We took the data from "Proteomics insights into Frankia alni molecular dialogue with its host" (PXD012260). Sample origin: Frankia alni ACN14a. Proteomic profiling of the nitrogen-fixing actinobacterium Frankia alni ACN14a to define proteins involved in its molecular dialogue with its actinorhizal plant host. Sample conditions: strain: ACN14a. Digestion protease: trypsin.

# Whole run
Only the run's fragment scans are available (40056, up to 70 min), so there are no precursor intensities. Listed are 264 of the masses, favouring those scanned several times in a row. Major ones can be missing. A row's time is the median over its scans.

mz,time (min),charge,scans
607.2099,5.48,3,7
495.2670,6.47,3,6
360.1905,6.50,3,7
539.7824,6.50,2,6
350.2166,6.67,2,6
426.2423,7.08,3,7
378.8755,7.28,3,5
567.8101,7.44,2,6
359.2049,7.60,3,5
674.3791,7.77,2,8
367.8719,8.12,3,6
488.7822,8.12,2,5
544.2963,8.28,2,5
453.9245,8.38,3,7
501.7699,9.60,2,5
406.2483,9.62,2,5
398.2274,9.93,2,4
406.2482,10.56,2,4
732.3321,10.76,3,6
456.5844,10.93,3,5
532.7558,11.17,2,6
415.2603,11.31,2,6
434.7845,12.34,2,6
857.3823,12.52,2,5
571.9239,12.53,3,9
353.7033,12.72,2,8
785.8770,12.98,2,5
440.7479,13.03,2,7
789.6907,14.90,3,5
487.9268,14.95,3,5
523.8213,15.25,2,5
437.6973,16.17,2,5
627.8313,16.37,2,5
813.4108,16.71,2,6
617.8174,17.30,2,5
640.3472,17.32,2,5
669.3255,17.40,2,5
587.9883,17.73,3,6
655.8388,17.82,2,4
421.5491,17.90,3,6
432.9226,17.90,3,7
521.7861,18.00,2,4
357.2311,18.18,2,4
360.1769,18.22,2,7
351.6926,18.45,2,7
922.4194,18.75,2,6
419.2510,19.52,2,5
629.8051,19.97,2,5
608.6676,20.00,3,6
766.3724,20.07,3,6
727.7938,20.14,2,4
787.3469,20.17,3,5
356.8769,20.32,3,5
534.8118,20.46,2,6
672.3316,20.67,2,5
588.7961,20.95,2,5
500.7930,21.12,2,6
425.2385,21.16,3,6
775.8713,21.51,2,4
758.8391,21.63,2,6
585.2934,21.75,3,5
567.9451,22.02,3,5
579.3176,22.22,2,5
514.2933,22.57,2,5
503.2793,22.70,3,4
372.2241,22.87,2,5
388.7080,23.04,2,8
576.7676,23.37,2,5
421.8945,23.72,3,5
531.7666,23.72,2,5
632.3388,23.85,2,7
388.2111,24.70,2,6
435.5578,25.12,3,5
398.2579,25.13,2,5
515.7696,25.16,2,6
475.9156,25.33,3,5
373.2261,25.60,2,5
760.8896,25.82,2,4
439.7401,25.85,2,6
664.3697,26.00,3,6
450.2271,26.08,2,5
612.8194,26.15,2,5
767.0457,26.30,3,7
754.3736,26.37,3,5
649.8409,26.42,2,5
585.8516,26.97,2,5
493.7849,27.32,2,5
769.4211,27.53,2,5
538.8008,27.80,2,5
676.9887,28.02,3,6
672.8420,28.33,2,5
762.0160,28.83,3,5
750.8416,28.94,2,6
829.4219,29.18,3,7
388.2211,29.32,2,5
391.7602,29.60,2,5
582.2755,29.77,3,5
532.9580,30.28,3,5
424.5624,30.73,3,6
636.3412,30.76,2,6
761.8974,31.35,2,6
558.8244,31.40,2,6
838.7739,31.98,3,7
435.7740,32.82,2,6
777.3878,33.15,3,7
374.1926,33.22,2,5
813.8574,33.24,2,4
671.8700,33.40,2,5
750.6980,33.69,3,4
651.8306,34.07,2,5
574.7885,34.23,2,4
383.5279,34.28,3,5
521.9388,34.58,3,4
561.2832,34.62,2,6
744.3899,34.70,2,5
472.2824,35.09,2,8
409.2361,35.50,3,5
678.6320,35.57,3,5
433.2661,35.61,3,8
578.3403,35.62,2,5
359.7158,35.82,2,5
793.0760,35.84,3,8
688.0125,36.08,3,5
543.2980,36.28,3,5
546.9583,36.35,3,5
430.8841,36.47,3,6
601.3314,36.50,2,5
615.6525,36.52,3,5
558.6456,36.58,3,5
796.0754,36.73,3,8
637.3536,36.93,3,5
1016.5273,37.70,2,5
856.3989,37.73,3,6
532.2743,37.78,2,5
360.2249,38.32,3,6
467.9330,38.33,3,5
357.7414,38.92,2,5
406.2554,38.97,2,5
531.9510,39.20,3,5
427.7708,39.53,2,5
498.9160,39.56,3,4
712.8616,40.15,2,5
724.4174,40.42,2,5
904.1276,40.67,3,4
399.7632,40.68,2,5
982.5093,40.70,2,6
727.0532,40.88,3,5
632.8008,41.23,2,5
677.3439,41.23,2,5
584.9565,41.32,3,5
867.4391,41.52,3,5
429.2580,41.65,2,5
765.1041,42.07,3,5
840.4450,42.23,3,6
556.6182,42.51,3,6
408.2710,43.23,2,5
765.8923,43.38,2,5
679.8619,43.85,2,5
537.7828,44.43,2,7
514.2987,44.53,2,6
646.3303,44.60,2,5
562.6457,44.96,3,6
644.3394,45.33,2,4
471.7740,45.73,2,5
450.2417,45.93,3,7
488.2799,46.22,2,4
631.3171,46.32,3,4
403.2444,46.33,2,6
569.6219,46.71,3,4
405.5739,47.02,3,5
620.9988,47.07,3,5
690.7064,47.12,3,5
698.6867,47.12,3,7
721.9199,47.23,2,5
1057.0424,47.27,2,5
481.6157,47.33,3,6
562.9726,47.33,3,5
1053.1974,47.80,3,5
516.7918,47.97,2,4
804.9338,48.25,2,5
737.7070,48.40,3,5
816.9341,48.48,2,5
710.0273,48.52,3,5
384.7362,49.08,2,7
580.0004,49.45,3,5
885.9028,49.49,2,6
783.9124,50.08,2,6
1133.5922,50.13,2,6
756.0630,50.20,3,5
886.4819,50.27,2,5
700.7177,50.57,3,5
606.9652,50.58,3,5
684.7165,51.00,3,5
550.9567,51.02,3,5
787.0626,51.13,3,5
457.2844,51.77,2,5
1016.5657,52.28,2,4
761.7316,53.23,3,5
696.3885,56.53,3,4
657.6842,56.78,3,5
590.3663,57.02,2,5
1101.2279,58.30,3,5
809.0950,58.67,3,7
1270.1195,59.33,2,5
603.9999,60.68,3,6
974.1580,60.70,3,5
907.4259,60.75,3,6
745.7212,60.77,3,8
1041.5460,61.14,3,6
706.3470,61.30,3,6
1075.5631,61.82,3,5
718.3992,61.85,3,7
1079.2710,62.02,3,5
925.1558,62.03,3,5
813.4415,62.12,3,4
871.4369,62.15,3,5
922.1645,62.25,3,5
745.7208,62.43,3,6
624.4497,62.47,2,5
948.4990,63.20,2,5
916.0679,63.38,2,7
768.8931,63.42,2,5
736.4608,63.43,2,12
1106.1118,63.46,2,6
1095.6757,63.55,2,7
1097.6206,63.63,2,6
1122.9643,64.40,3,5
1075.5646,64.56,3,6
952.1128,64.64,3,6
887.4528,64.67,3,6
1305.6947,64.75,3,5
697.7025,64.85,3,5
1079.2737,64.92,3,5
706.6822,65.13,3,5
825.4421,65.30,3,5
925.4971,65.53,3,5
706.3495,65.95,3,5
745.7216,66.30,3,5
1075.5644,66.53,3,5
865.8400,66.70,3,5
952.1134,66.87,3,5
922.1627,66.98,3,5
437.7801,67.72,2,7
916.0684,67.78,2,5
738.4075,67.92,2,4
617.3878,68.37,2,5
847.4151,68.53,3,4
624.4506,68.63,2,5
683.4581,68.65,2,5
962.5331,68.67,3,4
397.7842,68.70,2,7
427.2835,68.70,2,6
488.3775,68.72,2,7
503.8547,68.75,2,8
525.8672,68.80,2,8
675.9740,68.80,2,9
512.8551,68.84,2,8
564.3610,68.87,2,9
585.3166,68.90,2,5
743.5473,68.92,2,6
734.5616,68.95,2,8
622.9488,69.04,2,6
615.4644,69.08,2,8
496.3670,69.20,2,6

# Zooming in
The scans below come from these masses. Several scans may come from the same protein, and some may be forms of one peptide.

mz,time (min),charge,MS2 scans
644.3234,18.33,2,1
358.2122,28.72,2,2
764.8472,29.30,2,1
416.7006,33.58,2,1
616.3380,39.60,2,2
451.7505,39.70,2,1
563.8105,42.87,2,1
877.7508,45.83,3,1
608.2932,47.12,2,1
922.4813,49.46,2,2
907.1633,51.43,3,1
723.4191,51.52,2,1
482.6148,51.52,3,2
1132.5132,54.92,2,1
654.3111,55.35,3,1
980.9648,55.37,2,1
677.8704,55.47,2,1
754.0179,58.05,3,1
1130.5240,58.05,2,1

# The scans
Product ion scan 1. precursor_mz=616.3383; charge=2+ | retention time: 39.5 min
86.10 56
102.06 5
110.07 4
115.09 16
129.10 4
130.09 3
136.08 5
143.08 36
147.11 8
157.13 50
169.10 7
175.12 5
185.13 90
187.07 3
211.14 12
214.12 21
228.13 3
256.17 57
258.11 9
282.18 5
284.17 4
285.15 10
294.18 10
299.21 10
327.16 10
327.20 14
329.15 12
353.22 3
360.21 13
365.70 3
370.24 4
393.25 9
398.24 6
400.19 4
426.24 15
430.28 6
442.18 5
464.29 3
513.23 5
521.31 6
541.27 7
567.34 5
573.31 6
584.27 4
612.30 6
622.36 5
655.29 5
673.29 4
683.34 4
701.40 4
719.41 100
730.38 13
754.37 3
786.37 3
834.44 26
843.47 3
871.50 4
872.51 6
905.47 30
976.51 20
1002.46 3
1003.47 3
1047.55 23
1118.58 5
Proposed peptide: LAAAADPTGAVFK (prob. 0.99)
From: Hydroxylase (FRAAL0383, Q0RTN9)
Peak assignments:
86.10 → immonium L/I
115.09 → int(AA-28)
129.10 → y1-18
130.09 → y1-17
143.08 → int(AA)
147.11 → y1
157.13 → a2
185.13 → b2
187.07 → int(AD)
214.12 → int(AAA)
228.13 → int(GAV)
256.17 → b3
258.11 → int(AAD)
285.15 → int(AAAA)
294.18 → y2
299.21 → a4
327.16 → int(PTGA)
327.20 → b4
329.15 → int(AAAD)
360.21 → y7(2+)
370.24 → a5
393.25 → y3
398.24 → b5
426.24 → int(PTGAV)
464.29 → y4
521.31 → y5
573.31 → int(PTGAVF)
622.36 → y6
701.40 → y7-18
719.41 → y7
834.44 → y8
905.47 → y9
976.51 → y10
1047.55 → y11
1118.58 → y12

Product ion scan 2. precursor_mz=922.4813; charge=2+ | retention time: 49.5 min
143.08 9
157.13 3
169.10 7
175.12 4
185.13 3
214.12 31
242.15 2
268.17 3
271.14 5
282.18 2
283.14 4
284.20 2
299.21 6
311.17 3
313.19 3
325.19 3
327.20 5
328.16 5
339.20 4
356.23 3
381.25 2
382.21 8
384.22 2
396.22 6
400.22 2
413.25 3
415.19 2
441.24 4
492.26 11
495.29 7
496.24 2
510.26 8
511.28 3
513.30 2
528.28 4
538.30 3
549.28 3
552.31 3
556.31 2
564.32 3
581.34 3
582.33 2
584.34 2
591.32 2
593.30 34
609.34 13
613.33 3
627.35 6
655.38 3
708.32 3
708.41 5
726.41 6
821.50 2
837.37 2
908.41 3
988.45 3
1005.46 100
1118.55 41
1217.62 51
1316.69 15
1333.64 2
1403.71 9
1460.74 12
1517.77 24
Proposed peptide: AAALGGSVVLPAEDTPYGR (prob. 0.99)
From: Hydroxylase (FRAAL0383, Q0RTN9)
Peak assignments:
143.08 → b2
157.13 → int(AL-28)
169.10 → int(PA)
175.12 → y1
185.13 → int(AL)
214.12 → b3
242.15 → int(ALG)
282.18 → int(LPA)
299.21 → a4
313.19 → int(AALG)
327.20 → b4
356.23 → a5
381.25 → int(VLPA)
384.22 → b5
413.25 → a6
441.24 → b6
492.26 → y4
510.26 → b7-18
528.28 → b7
593.30 → y5
609.34 → b8-18
627.35 → b8
708.41 → b9-18
726.41 → b9
837.37 → y7
908.41 → y8
1005.46 → y9
1118.55 → y10
1217.62 → y11
1316.69 → y12
1403.71 → y13
1460.74 → y14
1517.77 → y15

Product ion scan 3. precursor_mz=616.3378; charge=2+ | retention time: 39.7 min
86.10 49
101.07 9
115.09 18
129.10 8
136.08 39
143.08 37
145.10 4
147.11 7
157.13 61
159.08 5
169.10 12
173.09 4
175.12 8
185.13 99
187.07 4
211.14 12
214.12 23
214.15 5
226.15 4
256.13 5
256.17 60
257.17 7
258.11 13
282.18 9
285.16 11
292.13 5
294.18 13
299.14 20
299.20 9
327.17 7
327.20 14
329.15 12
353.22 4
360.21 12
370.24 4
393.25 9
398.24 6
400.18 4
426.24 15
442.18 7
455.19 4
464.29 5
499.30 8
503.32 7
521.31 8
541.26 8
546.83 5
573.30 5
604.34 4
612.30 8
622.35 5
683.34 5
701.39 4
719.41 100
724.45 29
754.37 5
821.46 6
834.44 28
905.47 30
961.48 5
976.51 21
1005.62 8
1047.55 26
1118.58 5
The same precursor as scan 1 and at about the same time. Recurring here: scan 1's y6, y7, y7(2+), y8, y9, y10, y11 and y12.
Proposed peptide: LAAAADPTGAVFK (prob. 0.99)
From: Hydroxylase (FRAAL0383, Q0RTN9)
Peak assignments:
86.10 → immonium L/I
115.09 → int(AA-28)
129.10 → y1-18
143.08 → int(AA)
147.11 → y1
157.13 → a2
159.08 → int(TG)
185.13 → b2
187.07 → int(AD)
214.12 → int(AAA)
256.13 → int(PTG)
256.17 → b3
258.11 → int(AAD)
285.16 → int(AAAA)
294.18 → y2
327.17 → int(PTGA)
327.20 → b4
329.15 → int(AAAD)
360.21 → y7(2+)
370.24 → a5
393.25 → y3
398.24 → b5
426.24 → int(PTGAV)
464.29 → y4
521.31 → y5
573.30 → int(PTGAVF)
604.34 → y6-18
622.35 → y6
701.39 → y7-18
719.41 → y7
834.44 → y8
905.47 → y9
976.51 → y10
1047.55 → y11
1118.58 → y12

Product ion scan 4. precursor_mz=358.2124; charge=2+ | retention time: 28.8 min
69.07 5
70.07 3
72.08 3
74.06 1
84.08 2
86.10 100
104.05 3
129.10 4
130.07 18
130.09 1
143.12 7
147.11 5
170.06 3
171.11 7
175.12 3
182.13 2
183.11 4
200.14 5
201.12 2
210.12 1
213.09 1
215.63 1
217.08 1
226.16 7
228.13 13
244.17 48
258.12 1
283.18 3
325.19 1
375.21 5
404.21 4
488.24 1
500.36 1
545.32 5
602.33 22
Proposed peptide: IGGLMPK (prob. 0.99)
From: Hydroxylase (FRAAL0383, Q0RTN9)
Peak assignments:
70.07 → immonium P
84.08 → immonium K-17
86.10 → immonium L/I
104.05 → immonium M
129.10 → y1-18
130.09 → y1-17
143.12 → a2
147.11 → y1
171.11 → b2
200.14 → a3
210.12 → b3-18
226.16 → y2-18
228.13 → b3
244.17 → y2
375.21 → y3
602.33 → y6

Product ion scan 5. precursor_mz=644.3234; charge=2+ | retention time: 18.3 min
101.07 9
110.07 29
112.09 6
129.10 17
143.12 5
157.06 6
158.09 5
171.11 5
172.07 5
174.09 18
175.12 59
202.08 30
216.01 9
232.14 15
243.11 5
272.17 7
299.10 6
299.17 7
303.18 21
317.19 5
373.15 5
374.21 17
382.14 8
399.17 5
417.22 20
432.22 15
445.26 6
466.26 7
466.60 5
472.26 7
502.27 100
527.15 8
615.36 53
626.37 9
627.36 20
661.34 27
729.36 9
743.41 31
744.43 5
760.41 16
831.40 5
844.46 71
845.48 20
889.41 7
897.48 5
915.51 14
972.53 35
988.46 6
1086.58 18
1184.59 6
Proposed peptide: NSNGATQIGAAAGR (prob. 0.99)
From: DUF4097 domain-containing protein (FRAAL2567, Q0RMN3)
Peak assignments:
101.07 → immonium Q
112.09 → immonium R-17
143.12 → int(IG-28)
158.09 → y1-17
171.11 → int(IG)
172.07 → int(NG)
174.09 → a2
175.12 → y1
202.08 → b2
232.14 → y2
243.11 → int(NGA)
299.10 → b3-17
299.17 → int(QIG)
303.18 → y3
373.15 → b4
374.21 → y4
445.26 → y5
502.27 → y6
615.36 → y7
743.41 → y8
844.46 → y9
897.48 → y10-18
915.51 → y10
972.53 → y11
1086.58 → y12

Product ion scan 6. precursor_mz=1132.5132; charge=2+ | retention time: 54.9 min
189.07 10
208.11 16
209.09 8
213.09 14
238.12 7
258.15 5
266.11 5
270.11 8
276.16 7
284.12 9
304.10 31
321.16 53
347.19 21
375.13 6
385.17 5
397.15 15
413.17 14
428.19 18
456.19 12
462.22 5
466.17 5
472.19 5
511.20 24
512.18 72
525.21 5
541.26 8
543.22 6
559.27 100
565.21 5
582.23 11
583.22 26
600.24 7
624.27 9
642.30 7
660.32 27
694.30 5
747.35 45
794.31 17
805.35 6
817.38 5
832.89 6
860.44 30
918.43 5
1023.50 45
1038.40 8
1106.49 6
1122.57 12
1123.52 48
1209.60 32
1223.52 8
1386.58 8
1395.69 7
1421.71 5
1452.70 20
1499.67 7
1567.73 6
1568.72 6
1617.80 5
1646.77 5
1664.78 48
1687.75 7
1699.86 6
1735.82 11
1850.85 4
Proposed peptide: QPGMDAPDGWSVYLSTPDAEK (prob. 0.99)
From: Hydroxylase (FRAAL0383, Q0RTN9)
Peak assignments:
189.07 → int(GM)
208.11 → b2-18
209.09 → b2-17
213.09 → int(PD)
258.15 → y2-18
266.11 → b3-17
270.11 → int(PDG)
276.16 → y2
284.12 → int(DAP)
304.10 → int(GMD)
347.19 → y3
375.13 → int(GMDA)
385.17 → int(TPDA)
397.15 → b4-17
413.17 → int(PDAE)
456.19 → int(PDGW)
462.22 → y4
472.19 → int(PGMDA)
511.20 → b5-18
512.18 → b5-17
541.26 → y5-18
543.22 → int(PDGWS)
559.27 → y5
582.23 → b6-18
583.22 → b6-17
600.24 → b6
642.30 → y6-18
660.32 → y6
747.35 → y7
794.31 → b8-18
832.89 → y15(2+)
860.44 → y8
1023.50 → y9
1038.40 → b10-17
1122.57 → y10
1123.52 → p-18(2+)
1209.60 → y11
1223.52 → b12-18
1386.58 → b13-18
1452.70 → y13
1499.67 → b14-18
1567.73 → y14
1646.77 → y15-18
1664.78 → y15
1687.75 → b16-18
1735.82 → y16
1850.85 → y17

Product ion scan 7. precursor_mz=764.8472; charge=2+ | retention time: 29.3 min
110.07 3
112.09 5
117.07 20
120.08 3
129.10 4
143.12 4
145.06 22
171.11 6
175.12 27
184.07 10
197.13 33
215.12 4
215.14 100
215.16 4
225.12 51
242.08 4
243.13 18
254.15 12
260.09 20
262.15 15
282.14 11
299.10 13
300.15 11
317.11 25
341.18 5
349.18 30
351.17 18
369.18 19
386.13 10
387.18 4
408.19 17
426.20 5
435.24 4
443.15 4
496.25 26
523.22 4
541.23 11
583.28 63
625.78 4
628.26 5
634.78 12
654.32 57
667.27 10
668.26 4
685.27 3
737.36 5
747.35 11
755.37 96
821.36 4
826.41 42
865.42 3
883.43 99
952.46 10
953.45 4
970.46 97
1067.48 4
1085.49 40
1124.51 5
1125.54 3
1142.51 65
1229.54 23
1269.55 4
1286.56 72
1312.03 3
Proposed peptide: ELGSGDSGATASFSSR (prob. 0.99)
From: Permease component of branched-chain amino acid transport system (FRAAL1485, Q0RQN2)
Peak assignments:
112.09 → immonium R-17
117.07 → int(GS-28)
120.08 → immonium F
143.12 → int(LG-28)
145.06 → int(GS)
171.11 → int(LG)
175.12 → y1
215.14 → a2
225.12 → b2-18
242.08 → int(SGD-18)
243.13 → b2
260.09 → int(SGD)
262.15 → y2
282.14 → b3-18
300.15 → b3
317.11 → int(GSGD)
349.18 → y3
369.18 → b4-18
387.18 → b4
426.20 → b5-18
496.25 → y4
541.23 → b6-18
583.28 → y5
628.26 → b7-18
634.78 → y14-18(2+)
654.32 → y6
685.27 → b8-18
737.36 → y7-18
755.37 → y7
826.41 → y8
865.42 → y9-18
883.43 → y9
952.46 → y10-18
970.46 → y10
1067.48 → y11-18
1085.49 → y11
1142.51 → y12
1229.54 → y13
1269.55 → y14-17
1286.56 → y14

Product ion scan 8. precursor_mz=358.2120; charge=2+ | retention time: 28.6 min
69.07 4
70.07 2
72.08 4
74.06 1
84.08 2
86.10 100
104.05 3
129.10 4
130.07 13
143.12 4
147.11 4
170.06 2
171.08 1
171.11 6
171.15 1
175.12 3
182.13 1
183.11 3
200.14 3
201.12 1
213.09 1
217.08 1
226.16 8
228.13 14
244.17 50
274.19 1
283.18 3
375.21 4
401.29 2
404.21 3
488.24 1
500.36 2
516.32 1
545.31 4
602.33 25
Same precursor as scan 4 and at about the same time. The peaks in common include that scan's b2, b3, y1, y2, y3 and y6.
Proposed peptide: IGGLMPK (prob. 0.99)
From: Hydroxylase (FRAAL0383, Q0RTN9)
Peak assignments:
70.07 → immonium P
84.08 → immonium K-17
86.10 → immonium L/I
104.05 → immonium M
129.10 → y1-18
143.12 → a2
147.11 → y1
171.11 → b2
200.14 → a3
226.16 → y2-18
228.13 → b3
244.17 → y2
375.21 → y3
545.31 → y5
602.33 → y6

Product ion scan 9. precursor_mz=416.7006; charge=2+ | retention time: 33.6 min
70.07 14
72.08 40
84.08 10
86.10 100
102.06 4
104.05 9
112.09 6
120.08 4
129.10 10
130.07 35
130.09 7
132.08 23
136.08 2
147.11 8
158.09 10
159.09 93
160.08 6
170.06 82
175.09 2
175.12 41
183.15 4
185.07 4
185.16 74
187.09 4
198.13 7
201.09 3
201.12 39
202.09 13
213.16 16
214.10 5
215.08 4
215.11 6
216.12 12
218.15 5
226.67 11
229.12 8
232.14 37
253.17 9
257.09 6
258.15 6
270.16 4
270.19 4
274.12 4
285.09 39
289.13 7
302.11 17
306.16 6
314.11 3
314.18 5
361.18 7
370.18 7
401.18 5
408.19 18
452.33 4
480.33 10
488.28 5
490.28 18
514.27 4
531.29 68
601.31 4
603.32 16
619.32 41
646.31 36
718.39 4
Proposed peptide: WDLGEGR (prob. 0.99)
From: L-threonylcarbamoyladenylate synthase (FRAAL5943, Q0RDA2)
Peak assignments:
86.10 → immonium L/I
102.06 → immonium E
112.09 → immonium R-17
158.09 → y1-17
159.09 → immonium W
175.12 → y1
201.12 → int(DL-28)
215.11 → y2-17
229.12 → int(DL)
232.14 → y2
274.12 → a2
302.11 → b2
361.18 → y3
401.18 → y4-17
408.19 → p-17(2+)
514.27 → y5-17
531.29 → y5
646.31 → y6

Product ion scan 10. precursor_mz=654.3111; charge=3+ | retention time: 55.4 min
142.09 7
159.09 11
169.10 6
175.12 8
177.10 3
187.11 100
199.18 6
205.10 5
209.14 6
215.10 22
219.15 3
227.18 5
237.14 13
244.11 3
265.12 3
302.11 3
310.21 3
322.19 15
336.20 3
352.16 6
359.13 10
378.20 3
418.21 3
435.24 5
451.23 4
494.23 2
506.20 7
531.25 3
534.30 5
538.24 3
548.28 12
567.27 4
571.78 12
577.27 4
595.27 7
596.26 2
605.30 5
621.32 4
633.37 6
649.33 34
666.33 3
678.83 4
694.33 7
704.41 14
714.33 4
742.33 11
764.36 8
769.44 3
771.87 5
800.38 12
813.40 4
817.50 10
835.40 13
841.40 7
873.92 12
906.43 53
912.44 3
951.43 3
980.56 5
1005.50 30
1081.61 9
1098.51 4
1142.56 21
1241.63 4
Proposed peptide: DVFGWDVHVAADTPEFR (prob. 0.99)
From: Hydroxylase (FRAAL0383, Q0RTN9)
Peak assignments:
159.09 → immonium W
175.12 → y1
177.10 → int(FG-28)
187.11 → a2
205.10 → int(FG)
209.14 → int(VH-28)
215.10 → b2
237.14 → int(VH)
244.11 → int(GW)
302.11 → int(WD)
322.19 → y2
336.20 → int(VHV)
352.16 → int(DVH)
359.13 → int(GWD)
451.23 → y3
506.20 → int(FGWD)
531.25 → y4-17
538.24 → int(WDVH)
548.28 → y4
571.78 → y10(2+)
621.32 → y11(2+)
649.33 → y5
678.83 → y12(2+)
764.36 → y6
771.87 → y13(2+)
800.38 → y14(2+)
835.40 → y7
873.92 → y15(2+)
906.43 → y8
1005.50 → y9
1142.56 → y10
1241.63 → y11

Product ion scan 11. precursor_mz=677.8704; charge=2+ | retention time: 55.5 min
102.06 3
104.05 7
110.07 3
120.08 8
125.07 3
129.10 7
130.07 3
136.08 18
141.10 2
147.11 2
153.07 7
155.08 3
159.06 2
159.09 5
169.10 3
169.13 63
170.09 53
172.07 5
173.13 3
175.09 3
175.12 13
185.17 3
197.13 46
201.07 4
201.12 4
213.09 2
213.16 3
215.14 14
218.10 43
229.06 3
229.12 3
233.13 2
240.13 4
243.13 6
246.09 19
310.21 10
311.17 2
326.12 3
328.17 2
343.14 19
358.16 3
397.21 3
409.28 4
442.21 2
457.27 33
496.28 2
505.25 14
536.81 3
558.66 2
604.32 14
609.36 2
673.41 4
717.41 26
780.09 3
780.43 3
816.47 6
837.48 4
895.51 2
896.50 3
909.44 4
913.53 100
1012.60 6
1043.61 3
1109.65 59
Proposed peptide: NMPVPVLVGSWR (prob. 0.99)
From: L-threonylcarbamoyladenylate synthase (FRAAL5943, Q0RDA2)
Peak assignments:
104.05 → immonium M
159.09 → immonium W
169.13 → int(PV-28)
175.12 → y1
185.17 → int(VL-28)
197.13 → int(PV)
213.16 → int(VL)
218.10 → a2
229.06 → b2-17
246.09 → b2
310.21 → int(PVL)
326.12 → b3-17
343.14 → b3
409.28 → int(VPVL)
442.21 → b4
457.27 → y8(2+)
505.25 → y4
604.32 → y5
717.41 → y6
816.47 → y7
895.51 → y8-18
896.50 → y8-17
913.53 → y8
1012.60 → y9
1109.65 → y10

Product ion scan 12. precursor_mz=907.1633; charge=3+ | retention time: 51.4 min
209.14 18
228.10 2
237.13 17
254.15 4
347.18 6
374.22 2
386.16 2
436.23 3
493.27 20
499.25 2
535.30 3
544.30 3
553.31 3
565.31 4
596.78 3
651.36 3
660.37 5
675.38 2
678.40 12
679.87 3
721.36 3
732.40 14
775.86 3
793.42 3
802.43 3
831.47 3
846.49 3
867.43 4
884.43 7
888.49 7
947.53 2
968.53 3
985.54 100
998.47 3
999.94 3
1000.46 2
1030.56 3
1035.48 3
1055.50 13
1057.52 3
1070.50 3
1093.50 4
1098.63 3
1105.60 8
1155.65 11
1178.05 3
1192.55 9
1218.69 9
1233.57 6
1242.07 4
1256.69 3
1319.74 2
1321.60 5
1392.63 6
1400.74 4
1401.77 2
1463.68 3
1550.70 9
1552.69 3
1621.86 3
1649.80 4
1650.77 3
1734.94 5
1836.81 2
Proposed peptide: ISAVGHLPATTGITGSTGIPGVGSTLGAAR (prob. 0.99)
From: Permease component of branched-chain amino acid transport system (FRAAL1485, Q0RQN2)
Peak assignments:
254.15 → b3-18
374.22 → y4
436.23 → y10-17(2+)
493.27 → y11(2+)
499.25 → int(PGVGST)
544.30 → b12-18(2+)
553.31 → b12(2+)
565.31 → b6
651.36 → b14-18(2+)
660.37 → b14(2+)
675.38 → y7
678.40 → b7
679.87 → b15-18(2+)
732.40 → y8
802.43 → b18-18(2+)
831.47 → y9
846.49 → b9
888.49 → y10
947.53 → b10
968.53 → y11-17
985.54 → y11
1030.56 → b11-18
1098.63 → y12
1105.60 → b12
1155.65 → y13
1218.69 → b13
1256.69 → y14
1319.74 → b14
1400.74 → y16
1621.86 → b18
1734.94 → b19
Another precursor seems to contribute: HVQAVDAYWVSAAEHGMNASTFTAR, 3+, precursor 907.09. Ions: b2 237.13, b5 535.30, b7 721.36, y8 867.43, b8 884.43, y9 998.47, y10 1055.50, y11 1192.55, y12 1321.60, y13 1392.63, y15 1550.70

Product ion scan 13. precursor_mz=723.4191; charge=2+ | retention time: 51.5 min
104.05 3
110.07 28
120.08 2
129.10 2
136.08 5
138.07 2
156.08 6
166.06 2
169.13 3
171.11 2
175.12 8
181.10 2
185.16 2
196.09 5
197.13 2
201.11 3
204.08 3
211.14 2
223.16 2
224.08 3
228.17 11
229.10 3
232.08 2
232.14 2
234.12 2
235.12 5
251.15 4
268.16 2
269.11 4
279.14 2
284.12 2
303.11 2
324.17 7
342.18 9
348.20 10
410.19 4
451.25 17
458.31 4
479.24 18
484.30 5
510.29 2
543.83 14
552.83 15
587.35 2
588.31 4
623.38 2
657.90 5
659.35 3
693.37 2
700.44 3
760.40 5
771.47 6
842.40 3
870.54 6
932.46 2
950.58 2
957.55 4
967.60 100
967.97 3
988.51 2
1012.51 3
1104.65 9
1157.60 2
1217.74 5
Proposed peptide: MPLHPVAIELLGR (prob. 0.99)
From: L-threonylcarbamoyladenylate synthase (FRAAL5943, Q0RDA2)
Peak assignments:
104.05 → immonium M
110.07 → immonium H
169.13 → int(PV-28)
171.11 → int(VA)
175.12 → y1
197.13 → int(PV)
201.11 → a2
211.14 → int(PL)
223.16 → int(LH-28)
229.10 → b2
232.14 → y2
235.12 → int(HP)
251.15 → int(LH)
268.16 → int(PVA)
324.17 → b3-18
342.18 → b3
348.20 → int(PLH)
451.25 → a4
458.31 → y4
479.24 → b4
484.30 → y9(2+)
510.29 → int(PVAIE)
543.83 → y10-18(2+)
552.83 → y10(2+)
587.35 → y5
623.38 → int(PVAIEL)
657.90 → y12(2+)
700.44 → y6
771.47 → y7
870.54 → y8
967.60 → y9
1104.65 → y10
1217.74 → y11

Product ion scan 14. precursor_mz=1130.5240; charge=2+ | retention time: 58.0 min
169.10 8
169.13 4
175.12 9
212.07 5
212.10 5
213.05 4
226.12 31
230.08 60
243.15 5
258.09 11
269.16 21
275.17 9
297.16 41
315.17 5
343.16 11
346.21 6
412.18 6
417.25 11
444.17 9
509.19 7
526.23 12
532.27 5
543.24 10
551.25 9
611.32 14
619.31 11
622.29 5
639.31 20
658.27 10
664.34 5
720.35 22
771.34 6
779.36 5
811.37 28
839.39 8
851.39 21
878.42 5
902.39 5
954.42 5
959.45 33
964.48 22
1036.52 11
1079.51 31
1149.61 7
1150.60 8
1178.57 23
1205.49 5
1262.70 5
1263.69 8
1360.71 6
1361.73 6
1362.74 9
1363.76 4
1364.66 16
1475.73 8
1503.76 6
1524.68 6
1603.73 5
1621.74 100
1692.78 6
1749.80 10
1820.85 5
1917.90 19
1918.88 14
Proposed peptide: DNIPAGAPC[Carbamidomethyl]WVDLMTSDAAGAK (prob. 0.99)
From: Hydroxylase (FRAAL0383, Q0RTN9)
Peak assignments:
169.10 → int(PA)
212.07 → b2-18
213.05 → b2-17
226.12 → int(PAG)
230.08 → b2
258.09 → int(PC[Carbamidomethyl])
275.17 → y3
297.16 → int(PAGA)
315.17 → a3
343.16 → b3
346.21 → y4
417.25 → y5
444.17 → int(PC[Carbamidomethyl]W)
532.27 → y6
543.24 → int(PC[Carbamidomethyl]WV)
611.32 → a7
619.31 → y7
622.29 → b7-17
639.31 → b7
658.27 → int(PC[Carbamidomethyl]WVD)
720.35 → y8
811.37 → y15(2+)
851.39 → y9
959.45 → y19(2+)
964.48 → y10
1079.51 → y11
1178.57 → y12
1364.66 → y13
1524.68 → y14
1603.73 → y15-18
1621.74 → y15
1692.78 → y16
1749.80 → y17
1820.85 → y18
1917.90 → y19

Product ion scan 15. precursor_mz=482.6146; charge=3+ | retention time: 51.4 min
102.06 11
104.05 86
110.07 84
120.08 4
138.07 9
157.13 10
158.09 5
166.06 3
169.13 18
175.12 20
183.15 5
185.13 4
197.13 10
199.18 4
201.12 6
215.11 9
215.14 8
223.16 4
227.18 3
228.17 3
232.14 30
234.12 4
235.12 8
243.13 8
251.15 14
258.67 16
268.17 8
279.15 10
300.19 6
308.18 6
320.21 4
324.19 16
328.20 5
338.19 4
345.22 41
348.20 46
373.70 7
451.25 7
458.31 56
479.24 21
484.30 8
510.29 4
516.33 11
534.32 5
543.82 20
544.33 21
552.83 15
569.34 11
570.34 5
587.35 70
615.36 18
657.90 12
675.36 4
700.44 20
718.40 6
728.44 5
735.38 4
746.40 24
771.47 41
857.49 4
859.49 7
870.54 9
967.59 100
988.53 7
The same neutral mass as scan 13, in a different charge state and at about the same time. Recurring here: scan 13's y5, y6, y7, y8, y9, y9(2+), y10(2+) and y12(2+).
Proposed peptide: MPLHPVAIELLGR (prob. 0.99)
From: L-threonylcarbamoyladenylate synthase (FRAAL5943, Q0RDA2)
Peak assignments:
102.06 → immonium E
104.05 → immonium M
110.07 → immonium H
157.13 → int(AI-28)
158.09 → y1-17
169.13 → int(PV-28)
175.12 → y1
185.13 → int(AI)
197.13 → int(PV)
199.18 → int(LL-28)
215.11 → y2-17
215.14 → int(IE-28)
223.16 → int(LH-28)
227.18 → int(LL)
232.14 → y2
235.12 → int(HP)
243.13 → int(IE)
251.15 → int(LH)
268.17 → int(PVA)
328.20 → y3-17
338.19 → b6(2+)
345.22 → y3
348.20 → int(PLH)
373.70 → b7(2+)
451.25 → a4
458.31 → y4
479.24 → b4
484.30 → y9(2+)
510.29 → int(PVAIE)
543.82 → y10-18(2+)
544.33 → int(PLHPV)
552.83 → y10(2+)
569.34 → y5-18
587.35 → y5
615.36 → int(PLHPVA)
657.90 → y12(2+)
675.36 → b6
700.44 → y6
718.40 → a7
746.40 → b7
771.47 → y7
859.49 → b8
870.54 → y8
967.59 → y9
988.53 → b9

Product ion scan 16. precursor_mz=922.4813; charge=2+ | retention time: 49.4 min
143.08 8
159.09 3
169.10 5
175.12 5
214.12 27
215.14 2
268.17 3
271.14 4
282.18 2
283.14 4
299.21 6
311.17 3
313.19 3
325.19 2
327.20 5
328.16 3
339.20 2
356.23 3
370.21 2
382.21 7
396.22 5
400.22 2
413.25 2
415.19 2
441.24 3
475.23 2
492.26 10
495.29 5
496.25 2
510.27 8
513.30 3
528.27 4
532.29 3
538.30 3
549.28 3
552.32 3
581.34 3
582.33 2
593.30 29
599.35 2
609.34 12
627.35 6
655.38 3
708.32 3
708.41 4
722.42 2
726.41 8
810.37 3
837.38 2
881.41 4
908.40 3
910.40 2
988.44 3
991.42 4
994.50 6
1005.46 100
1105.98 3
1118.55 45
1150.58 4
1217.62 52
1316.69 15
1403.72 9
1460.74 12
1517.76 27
Same precursor as scan 2 and at about the same time. Recurring here: that scan's y7, y9, y10, y11, y12, y13, y14 and y15.
Proposed peptide: AAALGGSVVLPAEDTPYGR (prob. 0.99)
From: Hydroxylase (FRAAL0383, Q0RTN9)
Peak assignments:
143.08 → b2
169.10 → int(PA)
175.12 → y1
214.12 → b3
282.18 → int(LPA)
299.21 → a4
313.19 → int(AALG)
327.20 → b4
413.25 → a6
441.24 → b6
475.23 → y4-17
492.26 → y4
510.27 → b7-18
528.27 → b7
593.30 → y5
599.35 → a8
609.34 → b8-18
627.35 → b8
708.41 → b9-18
726.41 → b9
837.38 → y7
988.44 → y9-17
1005.46 → y9
1118.55 → y10
1217.62 → y11
1316.69 → y12
1403.72 → y13
1460.74 → y14
1517.76 → y15

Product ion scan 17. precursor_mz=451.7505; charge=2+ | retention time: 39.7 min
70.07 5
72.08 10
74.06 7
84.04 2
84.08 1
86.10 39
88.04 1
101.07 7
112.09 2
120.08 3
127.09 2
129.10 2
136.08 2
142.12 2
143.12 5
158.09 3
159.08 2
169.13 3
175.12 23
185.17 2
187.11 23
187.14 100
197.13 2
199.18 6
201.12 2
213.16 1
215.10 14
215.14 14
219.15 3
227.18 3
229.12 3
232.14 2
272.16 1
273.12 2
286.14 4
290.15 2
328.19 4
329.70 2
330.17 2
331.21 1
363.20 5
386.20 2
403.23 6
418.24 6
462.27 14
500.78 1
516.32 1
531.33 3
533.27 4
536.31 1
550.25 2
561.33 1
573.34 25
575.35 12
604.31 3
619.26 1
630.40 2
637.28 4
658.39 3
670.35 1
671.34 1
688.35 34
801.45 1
Proposed peptide: TLDGLIDR (prob. 0.99)
From: L-threonylcarbamoyladenylate synthase (FRAAL5943, Q0RDA2)
Peak assignments:
74.06 → a1
86.10 → immonium L/I
88.04 → immonium D
112.09 → immonium R-17
158.09 → y1-17
175.12 → y1
187.14 → a2
197.13 → b2-18
199.18 → int(LI-28)
201.12 → int(LD-28)
215.14 → b2
227.18 → int(LI)
229.12 → int(LD)
273.12 → y2-17
286.14 → int(LDG)
290.15 → y2
330.17 → b3
386.20 → y3-17
403.23 → y3
516.32 → y4
573.34 → y5
670.35 → y6-18
671.34 → y6-17
801.45 → y7
Another precursor seems to contribute: DVLLVTSR, 2+, precursor 451.77. Ions: b2 215.10, b3 328.19, y3 363.20, y4 462.27, y5 575.35

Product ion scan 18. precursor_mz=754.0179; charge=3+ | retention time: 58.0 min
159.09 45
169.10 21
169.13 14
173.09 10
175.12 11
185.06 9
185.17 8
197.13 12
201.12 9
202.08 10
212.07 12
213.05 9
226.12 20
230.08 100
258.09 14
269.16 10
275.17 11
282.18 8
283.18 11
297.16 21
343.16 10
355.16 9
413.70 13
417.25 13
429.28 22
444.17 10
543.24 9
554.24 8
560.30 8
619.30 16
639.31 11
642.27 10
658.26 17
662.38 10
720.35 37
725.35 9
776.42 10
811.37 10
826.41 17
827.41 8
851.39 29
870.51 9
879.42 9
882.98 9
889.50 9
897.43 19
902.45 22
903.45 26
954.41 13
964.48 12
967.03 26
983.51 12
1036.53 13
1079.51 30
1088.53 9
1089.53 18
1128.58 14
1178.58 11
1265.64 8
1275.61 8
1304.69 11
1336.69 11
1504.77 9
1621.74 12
The same neutral mass as scan 14, at another charge and at about the same time. Recurring here: that scan's y7, y8, y9, y10, y11, y12, y15 and y15(2+).
Proposed peptide: DNIPAGAPC[Carbamidomethyl]WVDLMTSDAAGAK (prob. 0.99)
From: Hydroxylase (FRAAL0383, Q0RTN9)
Peak assignments:
159.09 → immonium W
201.12 → y2-17
202.08 → a2
212.07 → b2-18
213.05 → b2-17
226.12 → int(PAG)
230.08 → b2
275.17 → y3
282.18 → int(IPA)
297.16 → int(PAGA)
343.16 → b3
417.25 → y5
444.17 → int(PC[Carbamidomethyl]W)
543.24 → int(PC[Carbamidomethyl]WV)
554.24 → int(PAGAPC[Carbamidomethyl])
619.30 → y7
639.31 → b7
658.26 → int(PC[Carbamidomethyl]WVD)
720.35 → y8
811.37 → y15(2+)
851.39 → y9
964.48 → y10
1079.51 → y11
1178.58 → y12
1621.74 → y15

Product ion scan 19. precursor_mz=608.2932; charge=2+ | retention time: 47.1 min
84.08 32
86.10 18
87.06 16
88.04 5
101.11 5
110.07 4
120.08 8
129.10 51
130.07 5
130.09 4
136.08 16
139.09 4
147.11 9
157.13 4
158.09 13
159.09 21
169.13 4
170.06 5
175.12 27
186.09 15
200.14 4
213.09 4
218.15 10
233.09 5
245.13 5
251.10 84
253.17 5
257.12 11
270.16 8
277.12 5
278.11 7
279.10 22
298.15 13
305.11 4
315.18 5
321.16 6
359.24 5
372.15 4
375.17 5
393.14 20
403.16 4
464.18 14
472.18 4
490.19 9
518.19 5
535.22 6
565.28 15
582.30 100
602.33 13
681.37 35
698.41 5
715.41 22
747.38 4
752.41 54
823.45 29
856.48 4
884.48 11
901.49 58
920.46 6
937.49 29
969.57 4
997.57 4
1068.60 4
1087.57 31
Proposed peptide: DYNAAVPFYR (prob. 0.99)
From: Hydroxylase (FRAAL0383, Q0RTN9)
Peak assignments:
87.06 → immonium N
88.04 → a1
120.08 → immonium F
136.08 → immonium Y
158.09 → y1-17
175.12 → y1
186.09 → int(NA)
245.13 → int(PF)
251.10 → a2
257.12 → int(NAA)
278.11 → int(YN)
279.10 → b2
321.16 → y2-17
393.14 → b3
464.18 → b4
518.19 → b5-17
535.22 → b5
565.28 → y4-17
582.30 → y4
681.37 → y5
752.41 → y6
823.45 → y7
920.46 → y8-17
937.49 → y8
Another precursor seems to contribute: LRPLMSWIAK, 2+, precursor 607.86. Ions: y1 147.11, y2 218.15, b6 698.41, b7 884.48, b8 997.57, b9 1068.60

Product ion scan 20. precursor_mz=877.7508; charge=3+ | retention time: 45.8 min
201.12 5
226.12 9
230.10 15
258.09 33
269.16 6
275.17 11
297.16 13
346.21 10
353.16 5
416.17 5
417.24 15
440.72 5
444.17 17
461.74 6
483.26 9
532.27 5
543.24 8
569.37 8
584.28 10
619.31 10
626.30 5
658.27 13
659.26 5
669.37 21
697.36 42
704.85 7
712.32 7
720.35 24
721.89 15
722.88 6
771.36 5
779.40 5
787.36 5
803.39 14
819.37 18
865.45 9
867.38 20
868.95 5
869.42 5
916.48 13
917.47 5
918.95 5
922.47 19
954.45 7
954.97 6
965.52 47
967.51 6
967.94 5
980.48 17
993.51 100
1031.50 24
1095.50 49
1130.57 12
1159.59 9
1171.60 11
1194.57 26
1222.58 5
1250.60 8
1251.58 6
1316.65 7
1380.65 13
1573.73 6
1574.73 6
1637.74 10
Proposed peptide: PTRDNIPAGAPC[Carbamidomethyl]WVDLM[Oxidation]TSDAAGAK at M+1 (prob. 0.99)
From: Hydroxylase (FRAAL0383, Q0RTN9)
Peak assignments:
201.12 → y2-17
226.12 → int(PAG)
230.10 → int(PC[Carbamidomethyl]-28)
258.09 → int(PC[Carbamidomethyl])
275.17 → y3
297.16 → int(PAGA)
346.21 → y4
417.24 → y5
444.17 → int(PC[Carbamidomethyl]W)
461.74 → b9(2+)
532.27 → y6
543.24 → int(PC[Carbamidomethyl]WV)
584.28 → b5
619.31 → y7
658.27 → int(PC[Carbamidomethyl]WVD)
669.37 → a6
697.36 → b6
720.35 → y8
803.39 → y9-64
819.37 → y15(2+)
865.45 → b8
867.38 → y9
916.48 → y10-64
922.47 → b9
965.52 → a10
980.48 → y10
993.51 → b10
1031.50 → y11-64
1095.50 → y11
1130.57 → y12-64
1194.57 → y12
1250.60 → b12
1316.65 → y13-64
1380.65 → y13
1573.73 → y15-64
1574.73 → y15-64+i
1637.74 → y15

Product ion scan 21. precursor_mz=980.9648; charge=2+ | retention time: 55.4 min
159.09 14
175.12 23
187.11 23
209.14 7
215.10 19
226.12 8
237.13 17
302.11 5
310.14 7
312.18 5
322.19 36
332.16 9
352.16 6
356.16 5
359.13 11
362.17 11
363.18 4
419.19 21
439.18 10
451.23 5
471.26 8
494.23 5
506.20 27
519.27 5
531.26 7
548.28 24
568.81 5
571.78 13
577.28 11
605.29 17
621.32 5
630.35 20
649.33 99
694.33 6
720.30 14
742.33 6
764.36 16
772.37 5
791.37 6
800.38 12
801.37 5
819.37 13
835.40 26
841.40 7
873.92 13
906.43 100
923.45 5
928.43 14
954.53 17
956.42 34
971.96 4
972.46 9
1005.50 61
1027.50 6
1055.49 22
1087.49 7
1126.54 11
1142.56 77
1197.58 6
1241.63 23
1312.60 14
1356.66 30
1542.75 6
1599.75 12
The same neutral mass as scan 10, in a different charge state and at about the same time. Shared peaks include scan 10's y8, y9, y10, y10(2+), y11, y11(2+), y14(2+) and y15(2+).
Proposed peptide: DVFGWDVHVAADTPEFR (prob. 0.99)
From: Hydroxylase (FRAAL0383, Q0RTN9)
Peak assignments:
159.09 → immonium W
175.12 → y1
187.11 → a2
209.14 → int(VH-28)
215.10 → b2
237.13 → int(VH)
302.11 → int(WD)
322.19 → y2
352.16 → int(DVH)
359.13 → int(GWD)
362.17 → b3
419.19 → b4
451.23 → y3
506.20 → int(FGWD)
531.26 → y4-17
548.28 → y4
571.78 → y10(2+)
621.32 → y11(2+)
649.33 → y5
720.30 → b6
764.36 → y6
791.37 → y14-18(2+)
800.38 → y14(2+)
819.37 → b7
835.40 → y7
873.92 → y15(2+)
906.43 → y8
923.45 → y16(2+)
928.43 → a8
956.42 → b8
971.96 → p-18(2+)
972.46 → p-17(2+)
1005.50 → y9
1027.50 → a9
1055.49 → b9
1126.54 → b10
1142.56 → y10
1197.58 → b11
1241.63 → y11
1312.60 → b12
1356.66 → y12
1542.75 → y13
1599.75 → y14

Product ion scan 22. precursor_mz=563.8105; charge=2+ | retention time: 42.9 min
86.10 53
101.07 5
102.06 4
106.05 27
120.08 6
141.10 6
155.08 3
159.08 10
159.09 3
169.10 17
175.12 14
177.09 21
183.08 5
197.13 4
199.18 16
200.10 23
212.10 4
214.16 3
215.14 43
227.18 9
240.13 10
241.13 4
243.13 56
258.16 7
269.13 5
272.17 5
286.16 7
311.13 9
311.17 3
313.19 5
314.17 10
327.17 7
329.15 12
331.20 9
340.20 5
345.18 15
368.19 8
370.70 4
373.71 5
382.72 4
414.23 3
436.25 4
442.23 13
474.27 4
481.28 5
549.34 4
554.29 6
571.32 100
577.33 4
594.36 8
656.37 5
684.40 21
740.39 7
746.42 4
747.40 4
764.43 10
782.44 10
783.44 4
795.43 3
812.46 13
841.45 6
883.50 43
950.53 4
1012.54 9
Proposed peptide: LLGPNVSTPAAS (prob. 0.90)
From: Hydroxylase (FRAAL0383, Q0RTN9)
Peak assignments:
86.10 → immonium L/I
106.05 → y1
159.08 → y2-18
177.09 → y2
199.18 → a2
227.18 → b2
240.13 → int(PAA)
269.13 → int(GPN)
311.17 → int(PNV)
327.17 → y4-18
345.18 → y4
368.19 → int(GPNV)
577.33 → b6-17
594.36 → b6
764.43 → b8-18
782.44 → b8
950.53 → b10
Another precursor seems to contribute: IEAQIPGLER, 2+, precursor 563.32. Ions: y1 175.12, b2 243.13, b3 314.17, b4 442.23, y4 474.27, y5 571.32, y6 684.40, y7 812.46, y8 883.50, y9 1012.54

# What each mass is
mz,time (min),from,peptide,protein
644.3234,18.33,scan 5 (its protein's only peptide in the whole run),NSNGATQIGAAAGR,DUF4097 domain-containing protein (Q0RMN3) (rests on one peptide)
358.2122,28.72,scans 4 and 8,IGGLMPK,Hydroxylase (Q0RTN9)
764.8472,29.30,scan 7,ELGSGDSGATASFSSR,Permease component of branched-chain amino acid transport system (Q0RQN2)
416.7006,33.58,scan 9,WDLGEGR,L-threonylcarbamoyladenylate synthase (Q0RDA2)
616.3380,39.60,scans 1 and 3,LAAAADPTGAVFK,Hydroxylase (Q0RTN9)
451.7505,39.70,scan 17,TLDGLIDR,L-threonylcarbamoyladenylate synthase (Q0RDA2)
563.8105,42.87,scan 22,LLGPNVSTPAAS,Hydroxylase (Q0RTN9)
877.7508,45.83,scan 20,PTRDNIPAGAPC[Carbamidomethyl]WVDLM[Oxidation]TSDAAGAK at M+1,Hydroxylase (Q0RTN9)
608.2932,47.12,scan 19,DYNAAVPFYR,Hydroxylase (Q0RTN9)
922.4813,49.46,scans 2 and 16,AAALGGSVVLPAEDTPYGR,Hydroxylase (Q0RTN9)
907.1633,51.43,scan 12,ISAVGHLPATTGITGSTGIPGVGSTLGAAR,Permease component of branched-chain amino acid transport system (Q0RQN2)
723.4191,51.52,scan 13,MPLHPVAIELLGR,L-threonylcarbamoyladenylate synthase (Q0RDA2)
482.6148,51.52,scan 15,MPLHPVAIELLGR,L-threonylcarbamoyladenylate synthase (Q0RDA2)
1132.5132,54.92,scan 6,QPGMDAPDGWSVYLSTPDAEK,Hydroxylase (Q0RTN9)
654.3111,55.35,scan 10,DVFGWDVHVAADTPEFR,Hydroxylase (Q0RTN9)
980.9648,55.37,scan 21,DVFGWDVHVAADTPEFR,Hydroxylase (Q0RTN9)
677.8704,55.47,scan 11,NMPVPVLVGSWR,L-threonylcarbamoyladenylate synthase (Q0RDA2)
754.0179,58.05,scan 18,DNIPAGAPC[Carbamidomethyl]WVDLMTSDAAGAK,Hydroxylase (Q0RTN9)
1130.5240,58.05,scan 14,DNIPAGAPC[Carbamidomethyl]WVDLMTSDAAGAK,Hydroxylase (Q0RTN9)

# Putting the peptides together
- Scans 1, 2, 3, 4, 6, 8, 10, 14, 16, 18, 19, 20, 21 and 22: 9 peptides of Hydroxylase (FRAAL0383, Q0RTN9). These scans cover residues 2-26, 57-84, 149-175 and 220-263 of its 263 residues.
- Scans 7 and 12: 2 peptides of Permease component of branched-chain amino acid transport system (FRAAL1485, Q0RQN2). These scans cover residues 295-310 and 649-678 of its 763 residues.
- Scans 9, 11, 13, 15 and 17: 4 peptides of L-threonylcarbamoyladenylate synthase (FRAAL5943, Q0RDA2). These scans cover residues 61-80, 109-115 and 122-134 of its 216 residues.